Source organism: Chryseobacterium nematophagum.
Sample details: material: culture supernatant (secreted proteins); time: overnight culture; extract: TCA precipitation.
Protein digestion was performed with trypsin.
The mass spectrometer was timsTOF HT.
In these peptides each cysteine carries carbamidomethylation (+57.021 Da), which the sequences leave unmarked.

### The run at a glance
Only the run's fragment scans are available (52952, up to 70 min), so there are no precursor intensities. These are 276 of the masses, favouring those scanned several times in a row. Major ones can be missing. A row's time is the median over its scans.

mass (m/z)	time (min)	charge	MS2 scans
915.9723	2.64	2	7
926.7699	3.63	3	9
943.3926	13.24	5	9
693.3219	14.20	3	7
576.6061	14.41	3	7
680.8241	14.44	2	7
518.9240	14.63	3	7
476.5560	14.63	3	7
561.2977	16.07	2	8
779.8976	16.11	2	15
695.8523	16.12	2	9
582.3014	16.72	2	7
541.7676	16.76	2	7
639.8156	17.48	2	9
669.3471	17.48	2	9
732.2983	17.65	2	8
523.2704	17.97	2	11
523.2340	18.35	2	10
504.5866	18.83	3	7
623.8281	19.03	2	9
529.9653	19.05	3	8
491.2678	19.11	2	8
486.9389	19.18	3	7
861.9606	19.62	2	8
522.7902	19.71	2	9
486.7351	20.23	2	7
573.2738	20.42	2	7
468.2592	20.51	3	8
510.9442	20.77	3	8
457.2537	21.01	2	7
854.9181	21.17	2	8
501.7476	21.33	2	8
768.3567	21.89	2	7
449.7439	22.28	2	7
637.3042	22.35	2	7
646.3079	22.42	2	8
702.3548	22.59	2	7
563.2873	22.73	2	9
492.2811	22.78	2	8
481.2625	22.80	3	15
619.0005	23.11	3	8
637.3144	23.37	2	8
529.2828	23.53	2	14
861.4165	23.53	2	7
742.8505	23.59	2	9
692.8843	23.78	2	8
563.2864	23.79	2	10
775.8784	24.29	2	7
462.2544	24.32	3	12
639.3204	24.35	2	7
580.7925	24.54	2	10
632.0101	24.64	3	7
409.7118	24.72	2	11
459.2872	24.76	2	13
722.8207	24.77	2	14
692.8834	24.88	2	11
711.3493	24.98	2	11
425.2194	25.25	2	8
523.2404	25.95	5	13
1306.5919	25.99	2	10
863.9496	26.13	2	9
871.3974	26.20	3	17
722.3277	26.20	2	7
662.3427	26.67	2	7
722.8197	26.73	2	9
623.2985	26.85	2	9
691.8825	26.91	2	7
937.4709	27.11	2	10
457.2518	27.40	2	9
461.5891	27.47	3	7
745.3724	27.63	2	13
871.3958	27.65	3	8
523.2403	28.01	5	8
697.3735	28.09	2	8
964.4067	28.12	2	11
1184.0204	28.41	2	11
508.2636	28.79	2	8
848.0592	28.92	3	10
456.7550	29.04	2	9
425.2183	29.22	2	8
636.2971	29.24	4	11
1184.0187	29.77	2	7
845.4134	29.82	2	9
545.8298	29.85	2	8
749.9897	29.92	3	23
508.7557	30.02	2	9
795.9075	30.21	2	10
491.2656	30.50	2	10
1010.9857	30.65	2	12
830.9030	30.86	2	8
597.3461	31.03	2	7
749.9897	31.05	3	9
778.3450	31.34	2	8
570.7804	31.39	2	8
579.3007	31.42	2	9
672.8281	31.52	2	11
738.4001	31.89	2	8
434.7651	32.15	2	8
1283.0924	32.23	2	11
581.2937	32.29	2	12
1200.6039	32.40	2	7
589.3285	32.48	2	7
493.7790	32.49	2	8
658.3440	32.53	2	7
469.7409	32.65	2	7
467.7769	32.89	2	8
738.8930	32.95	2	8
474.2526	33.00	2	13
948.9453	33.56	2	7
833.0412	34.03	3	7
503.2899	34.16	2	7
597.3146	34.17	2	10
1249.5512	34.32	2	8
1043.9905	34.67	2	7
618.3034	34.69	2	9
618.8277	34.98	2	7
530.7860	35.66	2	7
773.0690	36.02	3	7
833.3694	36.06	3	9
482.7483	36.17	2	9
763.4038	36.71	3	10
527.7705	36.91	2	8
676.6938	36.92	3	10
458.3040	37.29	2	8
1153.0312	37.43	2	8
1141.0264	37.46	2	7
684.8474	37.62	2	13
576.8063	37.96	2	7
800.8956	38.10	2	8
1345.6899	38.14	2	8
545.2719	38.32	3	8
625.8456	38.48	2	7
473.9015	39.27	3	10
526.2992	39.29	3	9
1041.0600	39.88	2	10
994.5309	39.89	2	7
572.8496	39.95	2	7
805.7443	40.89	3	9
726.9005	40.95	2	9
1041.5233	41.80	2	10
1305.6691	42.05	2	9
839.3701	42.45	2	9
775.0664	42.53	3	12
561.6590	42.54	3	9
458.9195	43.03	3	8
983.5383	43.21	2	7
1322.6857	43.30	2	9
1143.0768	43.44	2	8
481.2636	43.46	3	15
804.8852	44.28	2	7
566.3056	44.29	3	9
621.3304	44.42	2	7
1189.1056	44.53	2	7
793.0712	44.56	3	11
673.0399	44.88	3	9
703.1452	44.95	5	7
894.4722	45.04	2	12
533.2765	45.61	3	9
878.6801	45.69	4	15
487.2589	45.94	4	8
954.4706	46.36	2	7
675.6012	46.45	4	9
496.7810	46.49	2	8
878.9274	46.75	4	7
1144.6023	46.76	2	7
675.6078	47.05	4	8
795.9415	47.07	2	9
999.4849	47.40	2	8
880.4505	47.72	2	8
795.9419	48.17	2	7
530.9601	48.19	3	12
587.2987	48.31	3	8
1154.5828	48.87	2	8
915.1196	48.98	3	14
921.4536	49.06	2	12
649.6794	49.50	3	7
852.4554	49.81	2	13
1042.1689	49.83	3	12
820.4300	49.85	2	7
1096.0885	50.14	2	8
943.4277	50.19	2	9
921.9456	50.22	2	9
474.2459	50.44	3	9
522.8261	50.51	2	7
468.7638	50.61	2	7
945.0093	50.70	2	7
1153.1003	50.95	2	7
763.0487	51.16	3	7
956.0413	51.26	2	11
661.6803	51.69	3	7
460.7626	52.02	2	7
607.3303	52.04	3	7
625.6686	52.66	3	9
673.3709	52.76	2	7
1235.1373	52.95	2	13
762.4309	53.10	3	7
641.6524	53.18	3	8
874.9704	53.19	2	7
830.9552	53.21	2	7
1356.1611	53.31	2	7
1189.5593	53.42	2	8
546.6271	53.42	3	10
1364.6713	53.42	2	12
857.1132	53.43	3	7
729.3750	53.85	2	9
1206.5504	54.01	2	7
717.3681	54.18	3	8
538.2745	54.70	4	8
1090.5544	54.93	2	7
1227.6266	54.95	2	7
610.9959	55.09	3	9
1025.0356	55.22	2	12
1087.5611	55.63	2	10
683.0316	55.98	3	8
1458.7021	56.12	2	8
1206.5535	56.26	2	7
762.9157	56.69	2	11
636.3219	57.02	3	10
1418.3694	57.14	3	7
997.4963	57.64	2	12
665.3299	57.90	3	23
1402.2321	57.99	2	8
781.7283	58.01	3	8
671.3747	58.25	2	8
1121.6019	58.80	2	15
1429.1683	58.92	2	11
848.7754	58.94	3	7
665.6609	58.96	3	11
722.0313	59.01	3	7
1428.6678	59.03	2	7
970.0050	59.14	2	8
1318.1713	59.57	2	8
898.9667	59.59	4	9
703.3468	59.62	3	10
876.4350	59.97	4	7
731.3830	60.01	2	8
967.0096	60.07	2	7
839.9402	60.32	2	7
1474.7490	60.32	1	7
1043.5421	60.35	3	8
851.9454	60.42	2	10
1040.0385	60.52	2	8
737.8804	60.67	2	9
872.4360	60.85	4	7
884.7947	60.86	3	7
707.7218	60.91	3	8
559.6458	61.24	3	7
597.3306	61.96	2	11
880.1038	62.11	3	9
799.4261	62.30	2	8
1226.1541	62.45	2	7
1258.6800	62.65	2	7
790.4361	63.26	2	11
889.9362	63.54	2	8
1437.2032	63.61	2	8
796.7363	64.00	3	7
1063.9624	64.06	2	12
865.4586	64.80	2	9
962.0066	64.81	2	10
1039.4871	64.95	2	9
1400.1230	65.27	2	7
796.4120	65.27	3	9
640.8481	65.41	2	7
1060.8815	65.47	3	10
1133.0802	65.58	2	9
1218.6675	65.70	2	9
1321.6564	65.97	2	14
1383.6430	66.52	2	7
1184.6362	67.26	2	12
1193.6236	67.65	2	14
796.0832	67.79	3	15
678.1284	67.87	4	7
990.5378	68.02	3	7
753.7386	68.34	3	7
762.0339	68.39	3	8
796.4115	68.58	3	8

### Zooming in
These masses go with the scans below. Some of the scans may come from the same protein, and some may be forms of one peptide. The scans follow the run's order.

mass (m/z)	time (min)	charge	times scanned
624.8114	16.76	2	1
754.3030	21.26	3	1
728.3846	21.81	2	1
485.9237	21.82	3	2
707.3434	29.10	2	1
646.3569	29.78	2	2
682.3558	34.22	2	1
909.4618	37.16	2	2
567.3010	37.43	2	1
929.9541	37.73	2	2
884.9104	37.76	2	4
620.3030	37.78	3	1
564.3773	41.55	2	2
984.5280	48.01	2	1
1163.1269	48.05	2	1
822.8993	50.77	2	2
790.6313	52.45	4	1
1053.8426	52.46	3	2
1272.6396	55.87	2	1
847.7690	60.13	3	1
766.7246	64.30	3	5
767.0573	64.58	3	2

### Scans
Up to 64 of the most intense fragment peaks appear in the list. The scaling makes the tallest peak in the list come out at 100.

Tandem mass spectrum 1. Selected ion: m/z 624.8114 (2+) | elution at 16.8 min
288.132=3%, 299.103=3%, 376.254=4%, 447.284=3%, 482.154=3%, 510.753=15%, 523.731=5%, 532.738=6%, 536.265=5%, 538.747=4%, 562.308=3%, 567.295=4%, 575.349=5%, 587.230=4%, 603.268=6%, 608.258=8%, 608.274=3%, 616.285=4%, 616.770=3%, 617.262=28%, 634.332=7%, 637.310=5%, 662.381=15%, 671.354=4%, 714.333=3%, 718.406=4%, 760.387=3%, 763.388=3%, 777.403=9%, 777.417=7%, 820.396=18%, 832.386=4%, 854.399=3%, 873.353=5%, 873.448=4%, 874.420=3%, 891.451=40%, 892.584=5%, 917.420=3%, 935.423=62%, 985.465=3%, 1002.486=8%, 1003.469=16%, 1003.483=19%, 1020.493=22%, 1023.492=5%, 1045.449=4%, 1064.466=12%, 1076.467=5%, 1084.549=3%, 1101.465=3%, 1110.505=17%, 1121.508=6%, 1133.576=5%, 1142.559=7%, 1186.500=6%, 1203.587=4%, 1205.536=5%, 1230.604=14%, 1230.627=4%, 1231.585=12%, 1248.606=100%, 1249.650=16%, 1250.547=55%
Peptide: DLENDSQATKK
Confidence: 99%
Could also be: none
Protein: prolyl oligopeptidase (D1632_01215, A0A3M7LGG9)
Ion assignments: 376.25: y3, 575.35: y5, 662.38: y6, 891.45: y8, 1020.49: y9, 510.75: y9^2+, 1133.58: y10, 567.30: y10^2+, 587.23: b5, 873.35: b8, 760.39: y7-NH3, 873.45: y8-H2O, 874.42: y8-NH3, 1002.49: y9-H2O, 1003.47: y9-NH3, 1248.61: p

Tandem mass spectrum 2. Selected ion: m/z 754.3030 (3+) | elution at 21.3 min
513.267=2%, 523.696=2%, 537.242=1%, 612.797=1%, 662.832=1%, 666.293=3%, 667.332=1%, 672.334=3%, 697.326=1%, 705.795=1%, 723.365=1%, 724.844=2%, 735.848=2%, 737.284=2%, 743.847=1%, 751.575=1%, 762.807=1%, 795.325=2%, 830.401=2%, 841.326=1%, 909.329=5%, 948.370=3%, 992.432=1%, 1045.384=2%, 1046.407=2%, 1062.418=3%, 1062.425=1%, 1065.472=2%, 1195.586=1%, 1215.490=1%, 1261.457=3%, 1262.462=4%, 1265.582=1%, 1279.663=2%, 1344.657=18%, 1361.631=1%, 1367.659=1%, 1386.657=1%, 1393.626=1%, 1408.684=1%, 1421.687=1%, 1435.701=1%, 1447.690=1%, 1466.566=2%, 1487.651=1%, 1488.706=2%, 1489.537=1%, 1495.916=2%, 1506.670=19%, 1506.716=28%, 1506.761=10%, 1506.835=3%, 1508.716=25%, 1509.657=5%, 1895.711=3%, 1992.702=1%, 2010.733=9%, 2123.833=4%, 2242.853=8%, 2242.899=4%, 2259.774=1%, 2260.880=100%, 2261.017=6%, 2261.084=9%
Peptide: HLDGNEEGFSQHGDDCAGCR
Confidence: 60%
Could also be: HLDGNEEGFSQHGDNCAGCR with an M+1 precursor (30%)
More than one peptide fits the precursor and some of the fragments.
Protein: Sulfatase (D1632_07005, A0A3M7LBF3) (or a close relative), if the peptide is right
Ion assignments (top candidate): 1262.46: y11, 1466.57: y13, 1895.71: y17, 948.37: y17^2+, 2010.73: y18, 2123.83: y19, 1062.42: y19^2+, 537.24: b5, 666.29: b6, 795.33: b7, 1992.70: y18-H2O, 2260.88: p

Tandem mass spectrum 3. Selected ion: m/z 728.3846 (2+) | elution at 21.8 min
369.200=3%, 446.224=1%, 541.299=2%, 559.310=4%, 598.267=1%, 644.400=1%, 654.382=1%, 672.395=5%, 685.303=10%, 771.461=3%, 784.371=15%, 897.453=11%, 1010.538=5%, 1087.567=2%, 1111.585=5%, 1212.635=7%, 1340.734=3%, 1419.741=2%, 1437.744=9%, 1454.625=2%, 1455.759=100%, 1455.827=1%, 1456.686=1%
Peptide: DKTTLIVSNDHGR
Confidence: 99%
Could also be: none
Protein: Sulfatase (D1632_07005, A0A3M7LBF3)
Ion assignments: 369.20: y3, 598.27: y5, 685.30: y6, 784.37: y7, 897.45: y8, 1010.54: y9, 1111.59: y10, 1212.64: y11, 1340.73: y12, 446.22: b4, 559.31: b5, 672.40: b6, 771.46: b7, 1087.57: b10, 541.30: b5-H2O, 654.38: b6-H2O, 644.40: a6, 1455.76: p

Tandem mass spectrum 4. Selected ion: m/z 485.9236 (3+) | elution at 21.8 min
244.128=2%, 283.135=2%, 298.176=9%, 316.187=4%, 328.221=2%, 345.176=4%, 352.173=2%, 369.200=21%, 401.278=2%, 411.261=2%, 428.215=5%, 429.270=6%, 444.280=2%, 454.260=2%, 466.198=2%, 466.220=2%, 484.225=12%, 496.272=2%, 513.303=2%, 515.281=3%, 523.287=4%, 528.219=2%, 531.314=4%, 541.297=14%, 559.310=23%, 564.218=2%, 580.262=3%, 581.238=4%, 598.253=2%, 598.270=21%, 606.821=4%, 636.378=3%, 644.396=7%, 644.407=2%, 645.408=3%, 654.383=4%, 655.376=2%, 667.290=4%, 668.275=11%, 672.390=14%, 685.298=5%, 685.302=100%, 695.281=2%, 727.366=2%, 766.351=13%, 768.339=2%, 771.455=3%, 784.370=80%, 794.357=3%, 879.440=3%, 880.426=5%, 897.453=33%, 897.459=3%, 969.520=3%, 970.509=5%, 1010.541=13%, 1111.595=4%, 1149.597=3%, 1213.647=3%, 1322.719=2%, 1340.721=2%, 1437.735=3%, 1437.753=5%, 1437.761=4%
Same neutral mass as scan 3, in a different charge state and at about the same time. Recurring here: scan 3's y3, y5, y6, y7, y8, y9, y10 and y12.
Peptide: DKTTLIVSNDHGR
Confidence: 99%
Could also be: none
Protein: Sulfatase (D1632_07005, A0A3M7LBF3)
Ion assignments: 369.20: y3, 484.23: y4, 598.27: y5, 685.30: y6, 784.37: y7, 897.45: y8, 1010.54: y9, 1111.60: y10, 606.82: y11^2+, 1340.72: y12, 244.13: b2, 345.18: b3, 559.31: b5, 672.39: b6, 771.46: b7, 352.17: y3-NH3, 466.22: y4-H2O, 580.26: y5-H2O, 581.24: y5-NH3, 667.29: y6-H2O, 668.28: y6-NH3, 766.35: y7-H2O, 879.44: y8-H2O, 880.43: y8-NH3, 1322.72: y12-H2O, 428.22: b4-H2O, 541.30: b5-H2O, 654.38: b6-H2O, 655.38: b6-NH3, 531.31: a5, 644.40: a6, 298.18: TTL-H2O internal, 316.19: TTL internal, 328.22: TLI internal, 429.27: TTLI internal, 444.28: KTTL internal

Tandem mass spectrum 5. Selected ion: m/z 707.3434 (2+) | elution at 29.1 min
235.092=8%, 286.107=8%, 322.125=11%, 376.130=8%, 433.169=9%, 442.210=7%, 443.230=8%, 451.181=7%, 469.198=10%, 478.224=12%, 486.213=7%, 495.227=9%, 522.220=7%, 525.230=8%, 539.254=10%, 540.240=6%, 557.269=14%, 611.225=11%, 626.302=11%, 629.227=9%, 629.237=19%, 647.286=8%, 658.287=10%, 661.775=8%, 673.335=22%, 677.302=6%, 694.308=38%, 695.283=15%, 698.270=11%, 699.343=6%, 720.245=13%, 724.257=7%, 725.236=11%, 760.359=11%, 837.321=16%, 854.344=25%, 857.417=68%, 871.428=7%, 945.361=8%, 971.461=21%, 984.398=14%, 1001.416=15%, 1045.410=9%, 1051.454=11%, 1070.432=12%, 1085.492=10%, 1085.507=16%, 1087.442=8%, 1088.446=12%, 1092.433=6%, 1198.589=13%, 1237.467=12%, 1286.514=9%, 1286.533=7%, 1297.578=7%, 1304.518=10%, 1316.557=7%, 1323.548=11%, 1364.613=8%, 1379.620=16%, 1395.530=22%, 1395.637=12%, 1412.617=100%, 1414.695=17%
Peptide: TNINNPSPENWK
Confidence: 99%
Could also be: none
Protein: prolyl oligopeptidase (D1632_01215, A0A3M7LGG9)
Ion assignments: 673.34: y5, 760.36: y6, 857.42: y7, 971.46: y8, 1085.51: y9, 1198.59: y10, 443.23: b4, 557.27: b5, 539.25: b5-H2O, 540.24: b5-NH3, 525.23: PSPEN internal

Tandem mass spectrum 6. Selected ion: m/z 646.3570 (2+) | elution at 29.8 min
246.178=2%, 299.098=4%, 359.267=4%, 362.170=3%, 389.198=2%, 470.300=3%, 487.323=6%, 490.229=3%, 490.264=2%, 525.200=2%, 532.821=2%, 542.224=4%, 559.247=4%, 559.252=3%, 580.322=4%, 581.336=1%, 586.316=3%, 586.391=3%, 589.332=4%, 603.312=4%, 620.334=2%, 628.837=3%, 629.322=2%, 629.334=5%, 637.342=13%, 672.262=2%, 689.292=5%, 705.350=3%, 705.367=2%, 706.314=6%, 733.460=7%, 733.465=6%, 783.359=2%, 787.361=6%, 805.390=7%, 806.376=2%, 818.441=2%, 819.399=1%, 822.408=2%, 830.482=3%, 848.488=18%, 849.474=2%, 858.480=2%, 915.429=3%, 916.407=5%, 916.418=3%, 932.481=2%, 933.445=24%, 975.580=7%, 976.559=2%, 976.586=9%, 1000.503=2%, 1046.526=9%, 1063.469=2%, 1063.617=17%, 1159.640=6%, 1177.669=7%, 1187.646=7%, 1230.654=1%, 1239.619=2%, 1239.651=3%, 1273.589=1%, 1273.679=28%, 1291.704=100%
Peptide: NNSKDFVQIVK
Confidence: 99%
Could also be: none
Protein: prolyl oligopeptidase (D1632_01215, A0A3M7LGG9)
Ion assignments: 246.18: y2, 359.27: y3, 487.32: y4, 586.39: y5, 733.46: y6, 848.49: y7, 976.59: y8, 1063.62: y9, 1177.67: y10, 589.33: y10^2+, 559.25: b5, 706.31: b6, 805.39: b7, 933.45: b8, 1046.53: b9, 470.30: y4-NH3, 830.48: y7-H2O, 1159.64: y10-H2O, 580.32: y10-H2O^2+, 299.10: b3-NH3, 542.22: b5-NH3, 689.29: b6-NH3, 915.43: b8-H2O, 916.42: b8-NH3, 637.34: p-H2O^2+, 1291.70: p, 362.17: DFV internal, 490.23: DFVQ internal, 490.26: KDFV internal

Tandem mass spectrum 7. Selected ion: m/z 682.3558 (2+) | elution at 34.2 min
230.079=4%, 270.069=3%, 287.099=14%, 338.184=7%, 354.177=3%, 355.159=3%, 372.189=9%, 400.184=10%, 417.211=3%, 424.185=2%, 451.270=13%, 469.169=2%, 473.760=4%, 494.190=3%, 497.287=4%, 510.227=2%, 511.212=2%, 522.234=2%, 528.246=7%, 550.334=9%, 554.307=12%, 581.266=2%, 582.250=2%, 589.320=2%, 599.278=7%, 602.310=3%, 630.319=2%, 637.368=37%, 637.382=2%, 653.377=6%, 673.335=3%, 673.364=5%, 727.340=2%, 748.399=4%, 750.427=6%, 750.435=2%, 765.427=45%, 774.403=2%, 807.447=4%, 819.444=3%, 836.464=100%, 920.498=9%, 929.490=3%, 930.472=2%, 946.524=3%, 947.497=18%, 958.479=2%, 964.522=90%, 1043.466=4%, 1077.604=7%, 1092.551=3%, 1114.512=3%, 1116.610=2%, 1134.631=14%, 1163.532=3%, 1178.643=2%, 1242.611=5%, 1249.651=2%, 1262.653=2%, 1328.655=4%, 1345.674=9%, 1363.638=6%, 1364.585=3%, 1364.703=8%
Peptide: NDGLQAQSVLYR
Confidence: 99%
Could also be: none
Protein: prolyl oligopeptidase (D1632_01215, A0A3M7LGG9)
Ion assignments: 338.18: y2, 451.27: y3, 550.33: y4, 637.37: y5, 765.43: y6, 836.46: y7, 964.52: y8, 1077.60: y9, 1134.63: y10, 1249.65: y11, 230.08: b2, 287.10: b3, 400.18: b4, 528.25: b5, 599.28: b6, 727.34: b7, 748.40: y6-NH3, 819.44: y7-NH3, 946.52: y8-H2O, 947.50: y8-NH3, 473.76: y8-H2O^2+, 1116.61: y10-H2O, 270.07: b3-NH3, 510.23: b5-H2O, 511.21: b5-NH3, 581.27: b6-H2O, 582.25: b6-NH3, 372.19: a4

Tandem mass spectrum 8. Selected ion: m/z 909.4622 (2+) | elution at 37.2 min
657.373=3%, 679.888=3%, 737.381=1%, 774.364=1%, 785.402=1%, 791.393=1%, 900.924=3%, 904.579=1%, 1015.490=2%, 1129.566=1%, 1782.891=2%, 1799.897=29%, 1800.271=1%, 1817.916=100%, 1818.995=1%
Peptide: QSEDVLIFGGDQTPRR
Confidence: 90%
Could also be: none
Protein: prolyl oligopeptidase (D1632_01215, A0A3M7LGG9)
Ion assignments: 657.37: y5, 679.89: y12^2+, 737.38: y13^2+, 785.40: b7, 1015.49: y9-H2O, 1129.57: y10-NH3, 1817.92: p

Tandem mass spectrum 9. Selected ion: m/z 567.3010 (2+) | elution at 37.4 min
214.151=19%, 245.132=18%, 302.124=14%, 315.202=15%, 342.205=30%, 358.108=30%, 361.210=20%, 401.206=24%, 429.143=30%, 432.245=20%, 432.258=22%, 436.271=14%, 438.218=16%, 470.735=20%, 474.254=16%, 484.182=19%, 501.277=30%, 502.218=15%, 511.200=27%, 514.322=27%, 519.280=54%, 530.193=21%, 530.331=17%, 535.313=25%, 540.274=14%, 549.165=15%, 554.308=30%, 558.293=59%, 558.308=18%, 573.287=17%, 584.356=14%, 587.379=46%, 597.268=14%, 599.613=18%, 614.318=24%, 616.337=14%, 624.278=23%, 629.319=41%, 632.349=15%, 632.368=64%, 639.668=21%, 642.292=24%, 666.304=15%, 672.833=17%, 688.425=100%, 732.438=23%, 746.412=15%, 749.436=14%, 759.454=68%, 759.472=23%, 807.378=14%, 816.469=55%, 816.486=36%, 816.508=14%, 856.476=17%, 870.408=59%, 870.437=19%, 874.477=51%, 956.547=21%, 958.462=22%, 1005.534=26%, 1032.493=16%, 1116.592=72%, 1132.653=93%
Peptide: QMDATLIDVK
Confidence: 99%
Could also be: none
Protein: prolyl oligopeptidase (D1632_01215, A0A3M7LGG9)
Ion assignments: 361.21: y3, 587.38: y5, 688.43: y6, 759.45: y7, 874.48: y8, 1005.53: y9, 856.48: y8-H2O, 358.11: b3-NH3, 429.14: b4-NH3, 530.19: b5-NH3, 642.29: b6-H2O, 870.41: b8-H2O, 558.29: p-H2O^2+, 342.21: LID internal, 401.21: DATL internal

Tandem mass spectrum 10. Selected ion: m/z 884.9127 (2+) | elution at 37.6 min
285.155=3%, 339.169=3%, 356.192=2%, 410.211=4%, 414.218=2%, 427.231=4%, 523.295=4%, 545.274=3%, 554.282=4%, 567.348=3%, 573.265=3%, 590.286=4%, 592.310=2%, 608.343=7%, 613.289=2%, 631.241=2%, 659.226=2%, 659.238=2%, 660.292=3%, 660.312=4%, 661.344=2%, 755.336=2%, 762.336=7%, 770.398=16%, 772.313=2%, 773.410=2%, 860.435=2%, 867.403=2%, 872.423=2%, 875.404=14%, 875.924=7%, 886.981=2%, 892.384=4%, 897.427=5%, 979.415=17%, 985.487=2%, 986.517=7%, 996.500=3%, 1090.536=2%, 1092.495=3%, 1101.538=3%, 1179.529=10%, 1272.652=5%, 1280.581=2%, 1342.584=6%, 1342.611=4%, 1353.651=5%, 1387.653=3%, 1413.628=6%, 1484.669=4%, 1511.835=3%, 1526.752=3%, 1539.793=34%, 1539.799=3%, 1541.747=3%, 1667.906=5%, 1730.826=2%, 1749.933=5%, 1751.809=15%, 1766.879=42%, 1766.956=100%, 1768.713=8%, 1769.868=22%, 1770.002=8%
Peptide: GNLAAYSISEGGSDWNK
Confidence: 90%
Could also be: none
Protein: prolyl oligopeptidase (D1632_01215, A0A3M7LGG9)
Ion assignments: 892.38: y8, 979.42: y9, 1092.50: y10, 1179.53: y11, 1342.58: y12, 1413.63: y13, 1484.67: y14, 285.16: b3, 356.19: b4, 427.23: b5, 590.29: b6, 339.17: b4-NH3, 573.27: b6-NH3, 660.29: b7-NH3

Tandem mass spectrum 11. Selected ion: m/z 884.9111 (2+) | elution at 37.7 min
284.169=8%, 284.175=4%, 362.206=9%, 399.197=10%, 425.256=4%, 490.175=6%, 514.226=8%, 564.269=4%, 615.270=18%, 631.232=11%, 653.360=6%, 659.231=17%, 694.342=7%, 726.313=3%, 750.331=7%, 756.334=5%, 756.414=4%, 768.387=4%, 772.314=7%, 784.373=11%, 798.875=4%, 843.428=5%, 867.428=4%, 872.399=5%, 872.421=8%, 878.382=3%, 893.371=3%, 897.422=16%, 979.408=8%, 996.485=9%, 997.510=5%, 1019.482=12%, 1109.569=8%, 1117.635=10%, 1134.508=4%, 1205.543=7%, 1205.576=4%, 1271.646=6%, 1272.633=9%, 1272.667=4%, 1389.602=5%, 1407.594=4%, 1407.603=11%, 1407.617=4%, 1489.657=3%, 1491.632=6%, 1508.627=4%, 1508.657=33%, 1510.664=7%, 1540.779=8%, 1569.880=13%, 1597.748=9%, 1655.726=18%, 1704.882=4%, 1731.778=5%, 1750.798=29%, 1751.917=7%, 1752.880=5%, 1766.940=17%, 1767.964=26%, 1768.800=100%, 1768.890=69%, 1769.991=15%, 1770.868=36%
Peptide: GNLAAYSISEGGSDWNK
Confidence: 60%
Could also be: none
Protein: prolyl oligopeptidase (D1632_01215, A0A3M7LGG9), if the peptide is right
Ion assignments: 979.41: y9, 1597.75: y15, 1508.66: b15, 1491.63: b15-NH3

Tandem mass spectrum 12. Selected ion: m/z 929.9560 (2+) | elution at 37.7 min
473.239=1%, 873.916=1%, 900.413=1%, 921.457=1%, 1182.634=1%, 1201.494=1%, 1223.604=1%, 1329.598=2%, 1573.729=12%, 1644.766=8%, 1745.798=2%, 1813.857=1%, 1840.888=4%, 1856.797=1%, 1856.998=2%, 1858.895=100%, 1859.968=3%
Peptide: ITAPFKEGDYTYYYK
Confidence: 99%
Could also be: none
Protein: prolyl oligopeptidase (D1632_01215, A0A3M7LGG9)
Ion assignments: 473.24: y3, 900.41: y6, 1201.49: y9, 1329.60: y10, 1573.73: y12, 1644.77: y13, 1745.80: y14, 1223.60: b11, 1858.90: p

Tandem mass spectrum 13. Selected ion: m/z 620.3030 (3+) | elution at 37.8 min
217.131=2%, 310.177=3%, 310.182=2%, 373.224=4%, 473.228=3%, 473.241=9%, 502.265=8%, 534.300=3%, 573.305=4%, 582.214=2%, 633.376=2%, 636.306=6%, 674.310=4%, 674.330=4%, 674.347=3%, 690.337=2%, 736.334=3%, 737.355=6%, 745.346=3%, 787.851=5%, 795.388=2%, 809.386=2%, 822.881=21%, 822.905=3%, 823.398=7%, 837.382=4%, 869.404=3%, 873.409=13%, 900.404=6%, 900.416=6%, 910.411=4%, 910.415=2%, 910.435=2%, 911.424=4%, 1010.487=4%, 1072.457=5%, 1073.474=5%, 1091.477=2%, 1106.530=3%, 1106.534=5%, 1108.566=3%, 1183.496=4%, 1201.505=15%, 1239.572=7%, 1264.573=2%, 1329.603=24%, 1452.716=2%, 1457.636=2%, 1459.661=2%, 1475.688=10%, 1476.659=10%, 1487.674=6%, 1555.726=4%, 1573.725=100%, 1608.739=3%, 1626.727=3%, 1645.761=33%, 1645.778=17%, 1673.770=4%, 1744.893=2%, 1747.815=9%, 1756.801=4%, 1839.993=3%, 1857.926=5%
The same neutral mass as scan 12, at another charge and at about the same time. Recurring here: scan 12's y3, y6, y9, y10 and y12.
Peptide: ITAPFKEGDYTYYYK
Confidence: 99%
Could also be: none
Protein: prolyl oligopeptidase (D1632_01215, A0A3M7LGG9)
Ion assignments: 310.18: y2, 473.24: y3, 636.31: y4, 737.36: y5, 900.42: y6, 1072.46: y8, 1201.51: y9, 1329.60: y10, 1476.66: y11, 1573.73: y12, 822.88: y13^2+, 873.41: y14^2+, 1183.50: y9-H2O, 1555.73: y12-H2O, 373.22: PFK internal, 502.27: PFKE internal

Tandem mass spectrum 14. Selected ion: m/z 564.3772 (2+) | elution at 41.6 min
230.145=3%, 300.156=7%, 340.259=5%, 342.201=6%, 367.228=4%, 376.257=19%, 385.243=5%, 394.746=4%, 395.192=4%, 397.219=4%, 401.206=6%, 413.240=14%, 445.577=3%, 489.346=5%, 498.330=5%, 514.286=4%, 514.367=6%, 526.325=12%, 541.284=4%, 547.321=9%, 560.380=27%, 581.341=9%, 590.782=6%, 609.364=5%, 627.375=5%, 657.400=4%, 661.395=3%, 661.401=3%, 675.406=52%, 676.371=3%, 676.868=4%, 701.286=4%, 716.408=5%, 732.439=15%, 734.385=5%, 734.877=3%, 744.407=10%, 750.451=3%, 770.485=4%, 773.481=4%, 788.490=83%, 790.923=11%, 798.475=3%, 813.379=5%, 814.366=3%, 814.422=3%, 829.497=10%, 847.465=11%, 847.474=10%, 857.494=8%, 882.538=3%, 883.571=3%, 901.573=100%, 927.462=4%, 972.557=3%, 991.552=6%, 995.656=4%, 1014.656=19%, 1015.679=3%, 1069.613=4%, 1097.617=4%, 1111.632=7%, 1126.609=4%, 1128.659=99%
Peptide: IIIIDAITKK
Confidence: 99%
Could also be: none
Protein: prolyl oligopeptidase (D1632_01215, A0A3M7LGG9)
Ion assignments: 376.26: y3, 489.35: y4, 560.38: y5, 675.41: y6, 788.49: y7, 394.75: y7^2+, 901.57: y8, 1014.66: y9, 340.26: b3, 657.40: y6-H2O, 770.49: y7-H2O, 883.57: y8-H2O, 300.16: IDA internal, 342.20: IID internal, 401.21: DAIT internal, 413.24: IIDA internal

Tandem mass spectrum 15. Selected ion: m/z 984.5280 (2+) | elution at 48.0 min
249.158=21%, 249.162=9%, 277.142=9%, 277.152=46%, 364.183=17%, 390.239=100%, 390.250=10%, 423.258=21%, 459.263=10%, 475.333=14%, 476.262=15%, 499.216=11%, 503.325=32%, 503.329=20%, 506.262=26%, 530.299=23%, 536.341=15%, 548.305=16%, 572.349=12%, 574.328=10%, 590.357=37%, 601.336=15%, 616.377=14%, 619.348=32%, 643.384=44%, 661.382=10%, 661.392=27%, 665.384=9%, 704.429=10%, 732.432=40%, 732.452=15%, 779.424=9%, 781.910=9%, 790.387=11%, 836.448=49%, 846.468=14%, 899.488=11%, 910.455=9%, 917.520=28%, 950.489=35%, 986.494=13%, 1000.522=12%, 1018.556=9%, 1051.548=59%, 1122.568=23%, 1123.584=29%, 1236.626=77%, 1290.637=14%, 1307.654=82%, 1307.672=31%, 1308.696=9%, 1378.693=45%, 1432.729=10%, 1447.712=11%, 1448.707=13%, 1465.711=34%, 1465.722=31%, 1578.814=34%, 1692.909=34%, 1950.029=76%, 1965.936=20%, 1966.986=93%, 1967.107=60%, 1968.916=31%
Peptide: YLIISAANATNGNELYIK
Confidence: 99%
Could also be: none
Protein: prolyl oligopeptidase (D1632_01215, A0A3M7LGG9)
Ion assignments: 423.26: y3, 536.34: y4, 665.38: y5, 779.42: y6, 836.45: y7, 950.49: y8, 1051.55: y9, 1122.57: y10, 1236.63: y11, 1307.65: y12, 1378.69: y13, 1465.72: y14, 1578.81: y15, 277.15: b2, 390.24: b3, 503.33: b4, 590.36: b5, 661.39: b6, 732.43: b7, 846.47: b8, 917.52: b9, 1018.56: b10, 1432.73: b14, 1290.64: y12-NH3, 1447.71: y14-H2O, 1448.71: y14-NH3, 572.35: b5-H2O, 643.38: b6-H2O, 899.49: b9-H2O, 249.16: a2, 704.43: a7

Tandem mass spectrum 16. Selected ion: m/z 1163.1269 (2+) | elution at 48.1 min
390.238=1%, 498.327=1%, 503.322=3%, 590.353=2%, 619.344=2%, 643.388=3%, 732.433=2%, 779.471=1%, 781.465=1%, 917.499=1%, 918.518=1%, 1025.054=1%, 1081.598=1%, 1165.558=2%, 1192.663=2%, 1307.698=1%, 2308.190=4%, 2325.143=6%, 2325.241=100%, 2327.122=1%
Against scan 15, the neutral mass is about 357.20 Da heavier. Shared peaks include that scan's b3, b4, b5 and b7. Moved by the same mass: scan 15's y8 to 1307.70 (y11 here).
Peptide: YLIISAANATN[+0.9840]GNELYIKDLK
Confidence: 90%
Could also be: none
Protein: prolyl oligopeptidase (D1632_01215, A0A3M7LGG9)
Ion assignments: 779.47: y6, 1192.66: y10, 1307.70: y11, 1025.05: y19^2+, 1081.60: y20^2+, 390.24: b3, 503.32: b4, 590.35: b5, 732.43: b7, 917.50: b9, 643.39: b6-H2O, 2325.24: p

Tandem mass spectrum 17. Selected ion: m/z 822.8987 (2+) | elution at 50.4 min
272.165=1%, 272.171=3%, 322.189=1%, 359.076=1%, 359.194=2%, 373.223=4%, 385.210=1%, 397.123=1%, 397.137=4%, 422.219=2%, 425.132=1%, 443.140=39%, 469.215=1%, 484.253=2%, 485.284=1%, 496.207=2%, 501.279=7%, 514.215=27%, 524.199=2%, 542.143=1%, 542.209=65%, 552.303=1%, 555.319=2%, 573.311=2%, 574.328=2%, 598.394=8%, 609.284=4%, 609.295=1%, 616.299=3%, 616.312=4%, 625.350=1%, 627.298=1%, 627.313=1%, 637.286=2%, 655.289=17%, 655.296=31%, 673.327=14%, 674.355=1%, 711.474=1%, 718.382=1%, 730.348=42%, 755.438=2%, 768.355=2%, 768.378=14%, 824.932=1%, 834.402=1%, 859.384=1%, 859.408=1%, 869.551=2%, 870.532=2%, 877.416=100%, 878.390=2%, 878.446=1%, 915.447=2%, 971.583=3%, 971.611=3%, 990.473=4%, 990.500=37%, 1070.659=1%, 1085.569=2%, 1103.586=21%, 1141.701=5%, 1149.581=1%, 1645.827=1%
Peptide: [-17.0265]-QSEDVLIFGGDQTPR
Confidence: 99%
Could also be: none
Protein: prolyl oligopeptidase (D1632_01215, A0A3M7LGG9)
Ion assignments: 272.17: y2, 373.22: y3, 501.28: y4, 616.30: y5, 673.33: y6, 730.35: y7, 877.42: y8, 990.50: y9, 1103.59: y10, 443.14: b4, 542.21: b5, 655.30: b6, 768.38: b7, 915.45: b8, 484.25: y4-NH3, 859.41: y8-H2O, 1085.57: y10-H2O, 425.13: b4-H2O, 524.20: b5-H2O, 637.29: b6-H2O, 514.22: a5, 627.30: a6

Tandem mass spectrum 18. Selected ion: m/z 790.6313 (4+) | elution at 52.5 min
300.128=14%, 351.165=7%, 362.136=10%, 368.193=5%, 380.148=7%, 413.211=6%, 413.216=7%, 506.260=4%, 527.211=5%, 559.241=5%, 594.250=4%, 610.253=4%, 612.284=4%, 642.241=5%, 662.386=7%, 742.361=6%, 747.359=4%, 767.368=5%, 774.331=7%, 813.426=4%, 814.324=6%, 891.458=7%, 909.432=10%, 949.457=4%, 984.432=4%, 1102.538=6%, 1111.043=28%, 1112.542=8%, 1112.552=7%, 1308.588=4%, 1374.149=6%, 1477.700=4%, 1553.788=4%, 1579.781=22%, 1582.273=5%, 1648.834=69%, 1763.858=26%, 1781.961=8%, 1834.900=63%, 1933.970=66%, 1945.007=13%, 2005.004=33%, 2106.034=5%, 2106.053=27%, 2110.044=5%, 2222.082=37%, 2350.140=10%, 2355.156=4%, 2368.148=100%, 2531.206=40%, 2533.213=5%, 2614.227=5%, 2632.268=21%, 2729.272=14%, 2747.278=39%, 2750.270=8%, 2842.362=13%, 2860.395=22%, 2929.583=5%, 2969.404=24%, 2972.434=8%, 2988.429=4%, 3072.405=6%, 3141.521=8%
Peptide: GNQIDTYFDTAVADPFRDLENDSQATKK
Confidence: 99%
Could also be: none
Protein: prolyl oligopeptidase (D1632_01215, A0A3M7LGG9)
Ion assignments: 662.39: y6, 891.46: y8, 1648.83: y14, 1763.86: y15, 1834.90: y16, 1933.97: y17, 2005.00: y18, 2106.05: y19, 1111.04: y20^2+, 2368.15: y21, 2531.21: y22, 2632.27: y23, 2747.28: y24, 1374.15: y24^2+, 2860.40: y25, 2988.43: y26, 300.13: b3, 413.22: b4, 909.43: y16-NH3^2+, 1102.54: y20-NH3^2+, 2350.14: y21-H2O, 2729.27: y24-H2O, 2842.36: y25-H2O, 1308.59: b12-NH3, 362.14: DTY-H2O internal, 380.15: DTY internal

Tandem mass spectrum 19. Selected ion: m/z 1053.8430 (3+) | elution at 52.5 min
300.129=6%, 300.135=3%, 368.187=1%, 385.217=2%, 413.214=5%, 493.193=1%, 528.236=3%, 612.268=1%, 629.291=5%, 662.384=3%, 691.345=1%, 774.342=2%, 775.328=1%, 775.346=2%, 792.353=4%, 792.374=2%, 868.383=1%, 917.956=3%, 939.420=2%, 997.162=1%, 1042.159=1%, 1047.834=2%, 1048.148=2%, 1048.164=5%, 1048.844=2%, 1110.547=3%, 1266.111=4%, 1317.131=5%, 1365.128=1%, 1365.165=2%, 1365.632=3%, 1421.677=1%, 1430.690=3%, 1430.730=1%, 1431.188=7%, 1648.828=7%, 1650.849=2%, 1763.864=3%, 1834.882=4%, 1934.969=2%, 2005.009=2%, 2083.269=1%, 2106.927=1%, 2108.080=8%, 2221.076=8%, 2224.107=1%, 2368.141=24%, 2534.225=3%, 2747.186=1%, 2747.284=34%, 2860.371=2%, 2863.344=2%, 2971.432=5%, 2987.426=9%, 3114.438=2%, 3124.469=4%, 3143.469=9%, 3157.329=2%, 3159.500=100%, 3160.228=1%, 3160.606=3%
The same neutral mass as scan 18, in a different charge state and at about the same time. The peaks in common include scan 18's y6, y14, y15, y16, y18, y21, y24 and y25.
Peptide: GNQIDTYFDTAVADPFRDLENDSQATKK
Confidence: 90%
Could also be: none
Protein: prolyl oligopeptidase (D1632_01215, A0A3M7LGG9)
Ion assignments: 662.38: y6, 1648.83: y14, 1763.86: y15, 1834.88: y16, 917.96: y16^2+, 2005.01: y18, 2221.08: y20, 2368.14: y21, 1266.11: y22^2+, 2747.28: y24, 2860.37: y25, 1430.69: y25^2+, 300.13: b3, 413.21: b4, 528.24: b5, 629.29: b6, 792.35: b7, 939.42: b8, 1365.13: y24-H2O^2+, 1365.63: y24-NH3^2+, 1421.68: y25-H2O^2+, 2971.43: y26-NH3, 612.27: b6-NH3, 774.34: b7-H2O, 775.33: b7-NH3, 385.22: a4, 1047.83: p-H2O^3+, 1048.16: p-NH3^3+, 3159.50: p, 1431.19: y25^2+ isotope

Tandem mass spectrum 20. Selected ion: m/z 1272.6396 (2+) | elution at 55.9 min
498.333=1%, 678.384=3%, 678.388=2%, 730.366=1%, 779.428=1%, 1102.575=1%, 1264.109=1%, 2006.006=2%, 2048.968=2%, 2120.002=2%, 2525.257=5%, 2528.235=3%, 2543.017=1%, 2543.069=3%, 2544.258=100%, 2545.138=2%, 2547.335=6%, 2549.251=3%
Peptide: ETEKELYFSFTNYITPGTIYK
Confidence: 60%
Could also be: none
Protein: prolyl oligopeptidase (D1632_01215, A0A3M7LGG9), if the peptide is right
Ion assignments: 678.38: y6, 779.43: y7, 730.37: b6, 1264.11: p-NH3^2+, 2544.26: p

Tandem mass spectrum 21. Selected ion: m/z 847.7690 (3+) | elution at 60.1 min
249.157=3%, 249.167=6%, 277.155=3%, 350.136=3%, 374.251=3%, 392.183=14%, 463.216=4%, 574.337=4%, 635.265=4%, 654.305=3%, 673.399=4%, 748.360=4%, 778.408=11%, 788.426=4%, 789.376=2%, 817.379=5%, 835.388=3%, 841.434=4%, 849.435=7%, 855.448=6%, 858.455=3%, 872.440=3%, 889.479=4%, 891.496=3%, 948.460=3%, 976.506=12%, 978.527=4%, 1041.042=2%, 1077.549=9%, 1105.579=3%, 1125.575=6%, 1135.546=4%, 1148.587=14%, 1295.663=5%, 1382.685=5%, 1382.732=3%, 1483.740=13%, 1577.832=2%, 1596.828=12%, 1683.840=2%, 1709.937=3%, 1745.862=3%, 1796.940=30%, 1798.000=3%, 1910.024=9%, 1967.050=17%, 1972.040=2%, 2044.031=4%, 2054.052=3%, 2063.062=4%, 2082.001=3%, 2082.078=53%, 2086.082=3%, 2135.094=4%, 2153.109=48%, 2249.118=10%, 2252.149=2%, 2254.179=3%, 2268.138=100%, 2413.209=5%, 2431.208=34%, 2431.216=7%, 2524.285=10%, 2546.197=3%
Peptide: TDASIKEIWDYIQSLPQYKDK
Confidence: 90%
Could also be: none
Protein: Sulfatase (D1632_07005, A0A3M7LBF3)
Ion assignments: 277.16: y4^2+, 778.41: y6, 891.50: y7, 978.53: y8, 1382.73: y11, 1683.84: y13, 1796.94: y14, 2054.05: y16, 2254.18: y18, 858.46: b8, 841.43: b8-NH3, 817.38: b14-NH3^2+, 1745.86: b15-H2O
Another precursor seems to contribute: IYDANGLSLLTSFATSTDVAEAKR (3+), giving 374.25: y3, 392.18: b3, 463.22: b4, 673.40: y6, 788.43: y7, 889.48: y8, 976.51: y9, 1077.55: y10, 1148.59: y11, 1295.66: y12, 1382.69: y13, 1483.74: y14, 1596.83: y15, 1910.02: y18, 1967.05: y19

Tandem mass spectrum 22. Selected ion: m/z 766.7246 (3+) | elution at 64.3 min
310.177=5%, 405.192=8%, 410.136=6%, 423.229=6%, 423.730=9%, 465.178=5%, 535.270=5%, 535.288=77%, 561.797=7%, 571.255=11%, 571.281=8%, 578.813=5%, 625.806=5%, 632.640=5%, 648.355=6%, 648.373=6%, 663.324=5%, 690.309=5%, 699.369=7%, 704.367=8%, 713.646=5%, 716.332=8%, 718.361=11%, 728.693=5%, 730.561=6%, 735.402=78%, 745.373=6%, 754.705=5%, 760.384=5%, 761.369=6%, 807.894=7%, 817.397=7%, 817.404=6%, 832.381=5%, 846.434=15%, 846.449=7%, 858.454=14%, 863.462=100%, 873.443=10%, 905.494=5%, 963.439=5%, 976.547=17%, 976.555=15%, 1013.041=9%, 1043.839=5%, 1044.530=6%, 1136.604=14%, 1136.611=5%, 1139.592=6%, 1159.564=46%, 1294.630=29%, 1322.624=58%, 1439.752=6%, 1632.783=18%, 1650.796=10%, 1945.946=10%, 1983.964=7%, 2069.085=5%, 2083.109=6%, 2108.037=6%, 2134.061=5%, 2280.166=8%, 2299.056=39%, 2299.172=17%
Relative to scan 21, this peptide measures about 243.13 Da lighter. Shared peaks include scan 21's b8. Moved by the same mass: scan 21's y6 to 535.29 (y4 here), y7 to 648.37 (y5 here), y8 to 735.40 (y6 here).
Peptide: TDASIKEIWDYIQSLPQYK
Confidence: 99%
Could also be: none
Protein: Sulfatase (D1632_07005, A0A3M7LBF3)
Ion assignments: 310.18: y2, 535.29: y4, 648.37: y5, 735.40: y6, 863.46: y7, 976.55: y8, 745.37: b7, 858.45: b8, 1044.53: b9, 1159.56: b10, 1322.62: b11, 718.36: b12^2+, 1650.80: b14, 846.43: y7-NH3, 423.23: y7-H2O^2+, 561.80: y9-NH3^2+, 571.28: b10-H2O^2+, 1632.78: b14-H2O, 817.40: b14-NH3^2+, 873.44: b15-H2O^2+, 2134.06: b18-H2O, 1294.63: a11, 465.18: WDY internal

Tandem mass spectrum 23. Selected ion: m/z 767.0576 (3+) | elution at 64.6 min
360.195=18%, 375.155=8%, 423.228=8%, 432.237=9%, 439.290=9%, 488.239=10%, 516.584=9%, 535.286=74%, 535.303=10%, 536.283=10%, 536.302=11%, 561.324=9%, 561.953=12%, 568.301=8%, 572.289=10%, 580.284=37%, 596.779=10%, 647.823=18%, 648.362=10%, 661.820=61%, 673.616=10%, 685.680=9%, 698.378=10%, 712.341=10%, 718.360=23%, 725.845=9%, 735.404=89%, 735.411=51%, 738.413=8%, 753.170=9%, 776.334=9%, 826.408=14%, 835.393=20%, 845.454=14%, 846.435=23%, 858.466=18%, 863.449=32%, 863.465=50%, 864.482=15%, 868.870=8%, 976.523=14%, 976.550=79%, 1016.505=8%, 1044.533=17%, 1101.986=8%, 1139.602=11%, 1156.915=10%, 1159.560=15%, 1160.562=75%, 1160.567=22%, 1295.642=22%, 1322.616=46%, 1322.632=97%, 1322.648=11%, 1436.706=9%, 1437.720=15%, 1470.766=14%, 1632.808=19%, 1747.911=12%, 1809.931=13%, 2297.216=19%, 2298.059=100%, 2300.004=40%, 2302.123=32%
Peptide: TDASIKEIWDYIQSLPQYK with an M+1 precursor
Confidence: 90%
Could also be: none
Protein: Sulfatase (D1632_07005, A0A3M7LBF3)
Ion assignments: 535.29: y4, 648.36: y5, 735.40: y6, 863.47: y7, 432.24: y7^2+, 976.55: y8, 1139.60: y9, 375.16: b4, 488.24: b5, 858.47: b8, 1044.53: b9, 1159.56: b10, 580.28: b10^2+, 1322.63: b11, 661.82: b11^2+, 718.36: b12^2+, 845.45: y7-H2O, 846.44: y7-NH3, 423.23: y7-H2O^2+, 712.34: y11-NH3^2+, 1632.81: b14-H2O, 1160.56: b10 isotope, 1160.57: b10 isotope

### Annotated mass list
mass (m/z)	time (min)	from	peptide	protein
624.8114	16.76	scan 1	DLENDSQATKK	prolyl oligopeptidase (A0A3M7LGG9)
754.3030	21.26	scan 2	HLDGNEEGFSQHGDDCAGCR (uncertain)	Sulfatase (A0A3M7LBF3) (or a close relative), if the peptide is right
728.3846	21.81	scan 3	DKTTLIVSNDHGR	Sulfatase (A0A3M7LBF3)
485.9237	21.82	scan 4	DKTTLIVSNDHGR	Sulfatase (A0A3M7LBF3)
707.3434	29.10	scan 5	TNINNPSPENWK	prolyl oligopeptidase (A0A3M7LGG9)
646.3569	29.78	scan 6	NNSKDFVQIVK	prolyl oligopeptidase (A0A3M7LGG9)
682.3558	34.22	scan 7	NDGLQAQSVLYR	prolyl oligopeptidase (A0A3M7LGG9)
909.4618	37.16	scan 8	QSEDVLIFGGDQTPRR	prolyl oligopeptidase (A0A3M7LGG9)
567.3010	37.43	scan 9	QMDATLIDVK	prolyl oligopeptidase (A0A3M7LGG9)
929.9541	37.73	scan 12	ITAPFKEGDYTYYYK	prolyl oligopeptidase (A0A3M7LGG9)
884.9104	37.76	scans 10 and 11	GNLAAYSISEGGSDWNK	prolyl oligopeptidase (A0A3M7LGG9)
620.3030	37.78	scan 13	ITAPFKEGDYTYYYK	prolyl oligopeptidase (A0A3M7LGG9)
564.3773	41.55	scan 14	IIIIDAITKK	prolyl oligopeptidase (A0A3M7LGG9)
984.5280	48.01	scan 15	YLIISAANATNGNELYIK	prolyl oligopeptidase (A0A3M7LGG9)
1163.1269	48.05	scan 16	YLIISAANATN[+0.9840]GNELYIKDLK	prolyl oligopeptidase (A0A3M7LGG9)
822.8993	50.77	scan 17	[-17.0265]-QSEDVLIFGGDQTPR	prolyl oligopeptidase (A0A3M7LGG9)
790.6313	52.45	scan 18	GNQIDTYFDTAVADPFRDLENDSQATKK	prolyl oligopeptidase (A0A3M7LGG9)
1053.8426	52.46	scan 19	GNQIDTYFDTAVADPFRDLENDSQATKK	prolyl oligopeptidase (A0A3M7LGG9)
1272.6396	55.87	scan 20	ETEKELYFSFTNYITPGTIYK (uncertain)	prolyl oligopeptidase (A0A3M7LGG9), if the peptide is right
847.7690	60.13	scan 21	TDASIKEIWDYIQSLPQYKDK	Sulfatase (A0A3M7LBF3)
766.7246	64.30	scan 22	TDASIKEIWDYIQSLPQYK	Sulfatase (A0A3M7LBF3)
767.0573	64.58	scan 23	TDASIKEIWDYIQSLPQYK with an M+1 precursor	Sulfatase (A0A3M7LBF3)

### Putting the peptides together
- Scans 1, 5, 6, 7, 8, 9, 10, 12, 13, 14, 15, 16, 17, 18 and 19: 13 peptides of prolyl oligopeptidase (D1632_01215, A0A3M7LGG9). These scans cover residues 31-58, 93-119, 153-189, 233-248, 260-291 and 323-334 of its 701 residues. Scans 11 and 20 may belong here too.
- Scans 3, 4, 21, 22 and 23: 3 peptides of Sulfatase (D1632_07005, A0A3M7LBF3). These scans cover residues 216-247 of its 319 residues. Scan 2 may belong here too.